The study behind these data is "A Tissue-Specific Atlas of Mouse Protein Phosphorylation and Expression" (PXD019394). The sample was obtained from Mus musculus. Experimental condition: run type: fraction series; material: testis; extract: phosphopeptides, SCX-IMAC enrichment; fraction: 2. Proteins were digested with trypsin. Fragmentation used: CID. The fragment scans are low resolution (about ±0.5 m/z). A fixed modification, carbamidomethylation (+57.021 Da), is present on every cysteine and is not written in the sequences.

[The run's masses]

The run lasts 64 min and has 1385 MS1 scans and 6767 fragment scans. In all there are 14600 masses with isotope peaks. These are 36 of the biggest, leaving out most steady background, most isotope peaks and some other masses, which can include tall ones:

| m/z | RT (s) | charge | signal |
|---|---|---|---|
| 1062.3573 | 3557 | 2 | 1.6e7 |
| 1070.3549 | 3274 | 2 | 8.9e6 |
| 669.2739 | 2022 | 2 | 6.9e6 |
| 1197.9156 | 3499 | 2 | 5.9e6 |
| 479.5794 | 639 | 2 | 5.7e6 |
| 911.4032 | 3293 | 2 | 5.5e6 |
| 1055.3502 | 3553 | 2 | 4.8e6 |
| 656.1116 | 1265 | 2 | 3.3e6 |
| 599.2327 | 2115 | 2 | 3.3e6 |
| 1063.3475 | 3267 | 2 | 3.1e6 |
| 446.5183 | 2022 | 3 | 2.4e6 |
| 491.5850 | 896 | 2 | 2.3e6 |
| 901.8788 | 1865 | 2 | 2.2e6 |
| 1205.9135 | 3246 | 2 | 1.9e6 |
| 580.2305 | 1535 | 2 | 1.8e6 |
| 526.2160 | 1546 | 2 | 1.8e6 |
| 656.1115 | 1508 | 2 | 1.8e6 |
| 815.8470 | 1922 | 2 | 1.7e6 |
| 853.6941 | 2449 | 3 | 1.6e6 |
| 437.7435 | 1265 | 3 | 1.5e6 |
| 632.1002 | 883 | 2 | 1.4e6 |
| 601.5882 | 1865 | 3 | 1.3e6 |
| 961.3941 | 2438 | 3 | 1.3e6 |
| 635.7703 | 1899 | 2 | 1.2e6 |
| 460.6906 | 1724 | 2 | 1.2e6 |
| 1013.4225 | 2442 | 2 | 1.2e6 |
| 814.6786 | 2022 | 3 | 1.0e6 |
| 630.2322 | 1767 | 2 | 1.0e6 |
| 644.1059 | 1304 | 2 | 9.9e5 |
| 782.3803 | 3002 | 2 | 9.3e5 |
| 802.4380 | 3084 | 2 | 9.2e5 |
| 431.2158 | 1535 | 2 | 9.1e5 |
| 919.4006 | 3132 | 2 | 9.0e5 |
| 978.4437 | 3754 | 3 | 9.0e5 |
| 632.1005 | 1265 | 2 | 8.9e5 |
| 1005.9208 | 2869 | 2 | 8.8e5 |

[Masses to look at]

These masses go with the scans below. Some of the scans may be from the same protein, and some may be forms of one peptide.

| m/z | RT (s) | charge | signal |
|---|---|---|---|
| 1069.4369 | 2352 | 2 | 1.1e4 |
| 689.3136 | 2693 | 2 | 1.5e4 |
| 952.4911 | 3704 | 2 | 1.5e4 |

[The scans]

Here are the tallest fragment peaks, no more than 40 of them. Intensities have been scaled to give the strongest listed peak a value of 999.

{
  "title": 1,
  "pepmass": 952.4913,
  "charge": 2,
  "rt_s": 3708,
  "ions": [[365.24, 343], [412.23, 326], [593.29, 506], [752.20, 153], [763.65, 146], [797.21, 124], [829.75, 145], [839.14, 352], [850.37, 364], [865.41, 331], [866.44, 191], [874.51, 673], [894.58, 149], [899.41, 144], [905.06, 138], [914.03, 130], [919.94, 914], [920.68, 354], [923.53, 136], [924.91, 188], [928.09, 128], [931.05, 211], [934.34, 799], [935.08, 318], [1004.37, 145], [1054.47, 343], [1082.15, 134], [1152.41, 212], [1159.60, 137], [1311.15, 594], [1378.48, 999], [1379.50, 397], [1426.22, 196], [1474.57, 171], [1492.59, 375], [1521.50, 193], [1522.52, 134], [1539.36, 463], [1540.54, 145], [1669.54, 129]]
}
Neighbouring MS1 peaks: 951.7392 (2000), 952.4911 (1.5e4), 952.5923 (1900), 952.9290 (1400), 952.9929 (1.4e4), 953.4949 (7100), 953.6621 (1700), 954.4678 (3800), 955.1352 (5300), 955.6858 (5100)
Matched peaks: y3 (365.24); y5 (593.29); y8 (850.37); y11 (1152.41); y13 (1378.48); y14 (1492.59); y17 2+ (874.51); b4 (412.23); b7 (752.20); b8 (839.14); b10 (1054.47); y14-H2O (1474.57); y16-H2O 2+ (829.75); b15-H2O (1521.50); b16-NH3 (1669.54); y13 13C (1379.50); b15-H2O 13C (1522.52)
Peptide matches: {"(carb)-LAALNPESNTSGLDIFAK": "90%"}

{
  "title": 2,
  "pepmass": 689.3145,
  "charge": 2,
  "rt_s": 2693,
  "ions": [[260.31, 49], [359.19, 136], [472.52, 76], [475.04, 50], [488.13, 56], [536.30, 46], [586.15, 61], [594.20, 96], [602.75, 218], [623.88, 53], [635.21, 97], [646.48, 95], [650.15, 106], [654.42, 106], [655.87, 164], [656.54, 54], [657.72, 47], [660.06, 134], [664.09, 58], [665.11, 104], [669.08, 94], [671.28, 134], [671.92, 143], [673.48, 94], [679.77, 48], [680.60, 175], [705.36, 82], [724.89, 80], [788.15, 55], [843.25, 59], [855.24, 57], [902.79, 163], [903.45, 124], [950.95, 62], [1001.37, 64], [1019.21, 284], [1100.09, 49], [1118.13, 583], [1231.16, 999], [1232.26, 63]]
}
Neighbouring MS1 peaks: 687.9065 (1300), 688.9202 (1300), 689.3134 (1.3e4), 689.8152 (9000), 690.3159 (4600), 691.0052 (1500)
Matched peaks: y2 (260.31); y3 (359.19); y4 (472.52); y5 (586.15); y6 (673.48); y8 (903.45); y11 2+ (602.75); b4 (475.04); b6 (705.36); b9 (1019.21); b10 (1118.13); b11 (1231.16); y6-NH3 (656.54); y10-H2O 2+ (536.30); b9-H2O (1001.37); parent-H2O 2+ (680.60); b11 13C (1232.26)
Peptide matches: {"(ac)-MDGEDDSNLVIK": "99%"}

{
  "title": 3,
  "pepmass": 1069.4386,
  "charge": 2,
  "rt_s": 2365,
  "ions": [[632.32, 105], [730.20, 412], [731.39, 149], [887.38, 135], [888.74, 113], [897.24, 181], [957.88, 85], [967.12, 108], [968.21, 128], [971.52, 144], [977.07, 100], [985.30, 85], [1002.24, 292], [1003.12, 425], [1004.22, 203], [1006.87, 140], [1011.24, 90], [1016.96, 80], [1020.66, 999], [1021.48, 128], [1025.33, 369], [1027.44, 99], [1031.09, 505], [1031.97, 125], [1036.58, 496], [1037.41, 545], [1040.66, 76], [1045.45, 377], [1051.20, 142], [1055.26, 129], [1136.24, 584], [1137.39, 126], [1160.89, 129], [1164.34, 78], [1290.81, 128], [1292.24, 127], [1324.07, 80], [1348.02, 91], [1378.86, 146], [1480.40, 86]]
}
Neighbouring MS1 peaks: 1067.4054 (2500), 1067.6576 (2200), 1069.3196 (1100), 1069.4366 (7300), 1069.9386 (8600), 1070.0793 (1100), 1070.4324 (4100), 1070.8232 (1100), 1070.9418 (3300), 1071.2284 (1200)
Matched peaks: y6 (730.20); y7 (897.24); y8 (968.21); y10 (1136.24); y14 (1480.40); b11 (1002.24); y6-H3PO4 (632.32); b11-NH3 (985.30); b12-H2O (1055.26); parent-H3PO4 2+ (1020.66); y6 13C (731.39); y10 13C (1137.39)
Peptide matches: {"(pyro)-QMSSGLASGAEAPAS(ph)PPPS(ph)PR": "80%", "another sequence or form": "20%"}

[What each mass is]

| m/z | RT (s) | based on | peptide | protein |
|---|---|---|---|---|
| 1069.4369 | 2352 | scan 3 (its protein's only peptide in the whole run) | (pyro)-QMSSGLASGAEAPAS(ph)PPPS(ph)PR (uncertain) | Zc3h3, if the peptide is right (rests on one peptide) |
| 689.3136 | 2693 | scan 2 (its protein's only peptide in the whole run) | (ac)-MDGEDDSNLVIK | Psme3ip1 (rests on one peptide) |
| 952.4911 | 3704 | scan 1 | (carb)-LAALNPESNTSGLDIFAK | Clic1 |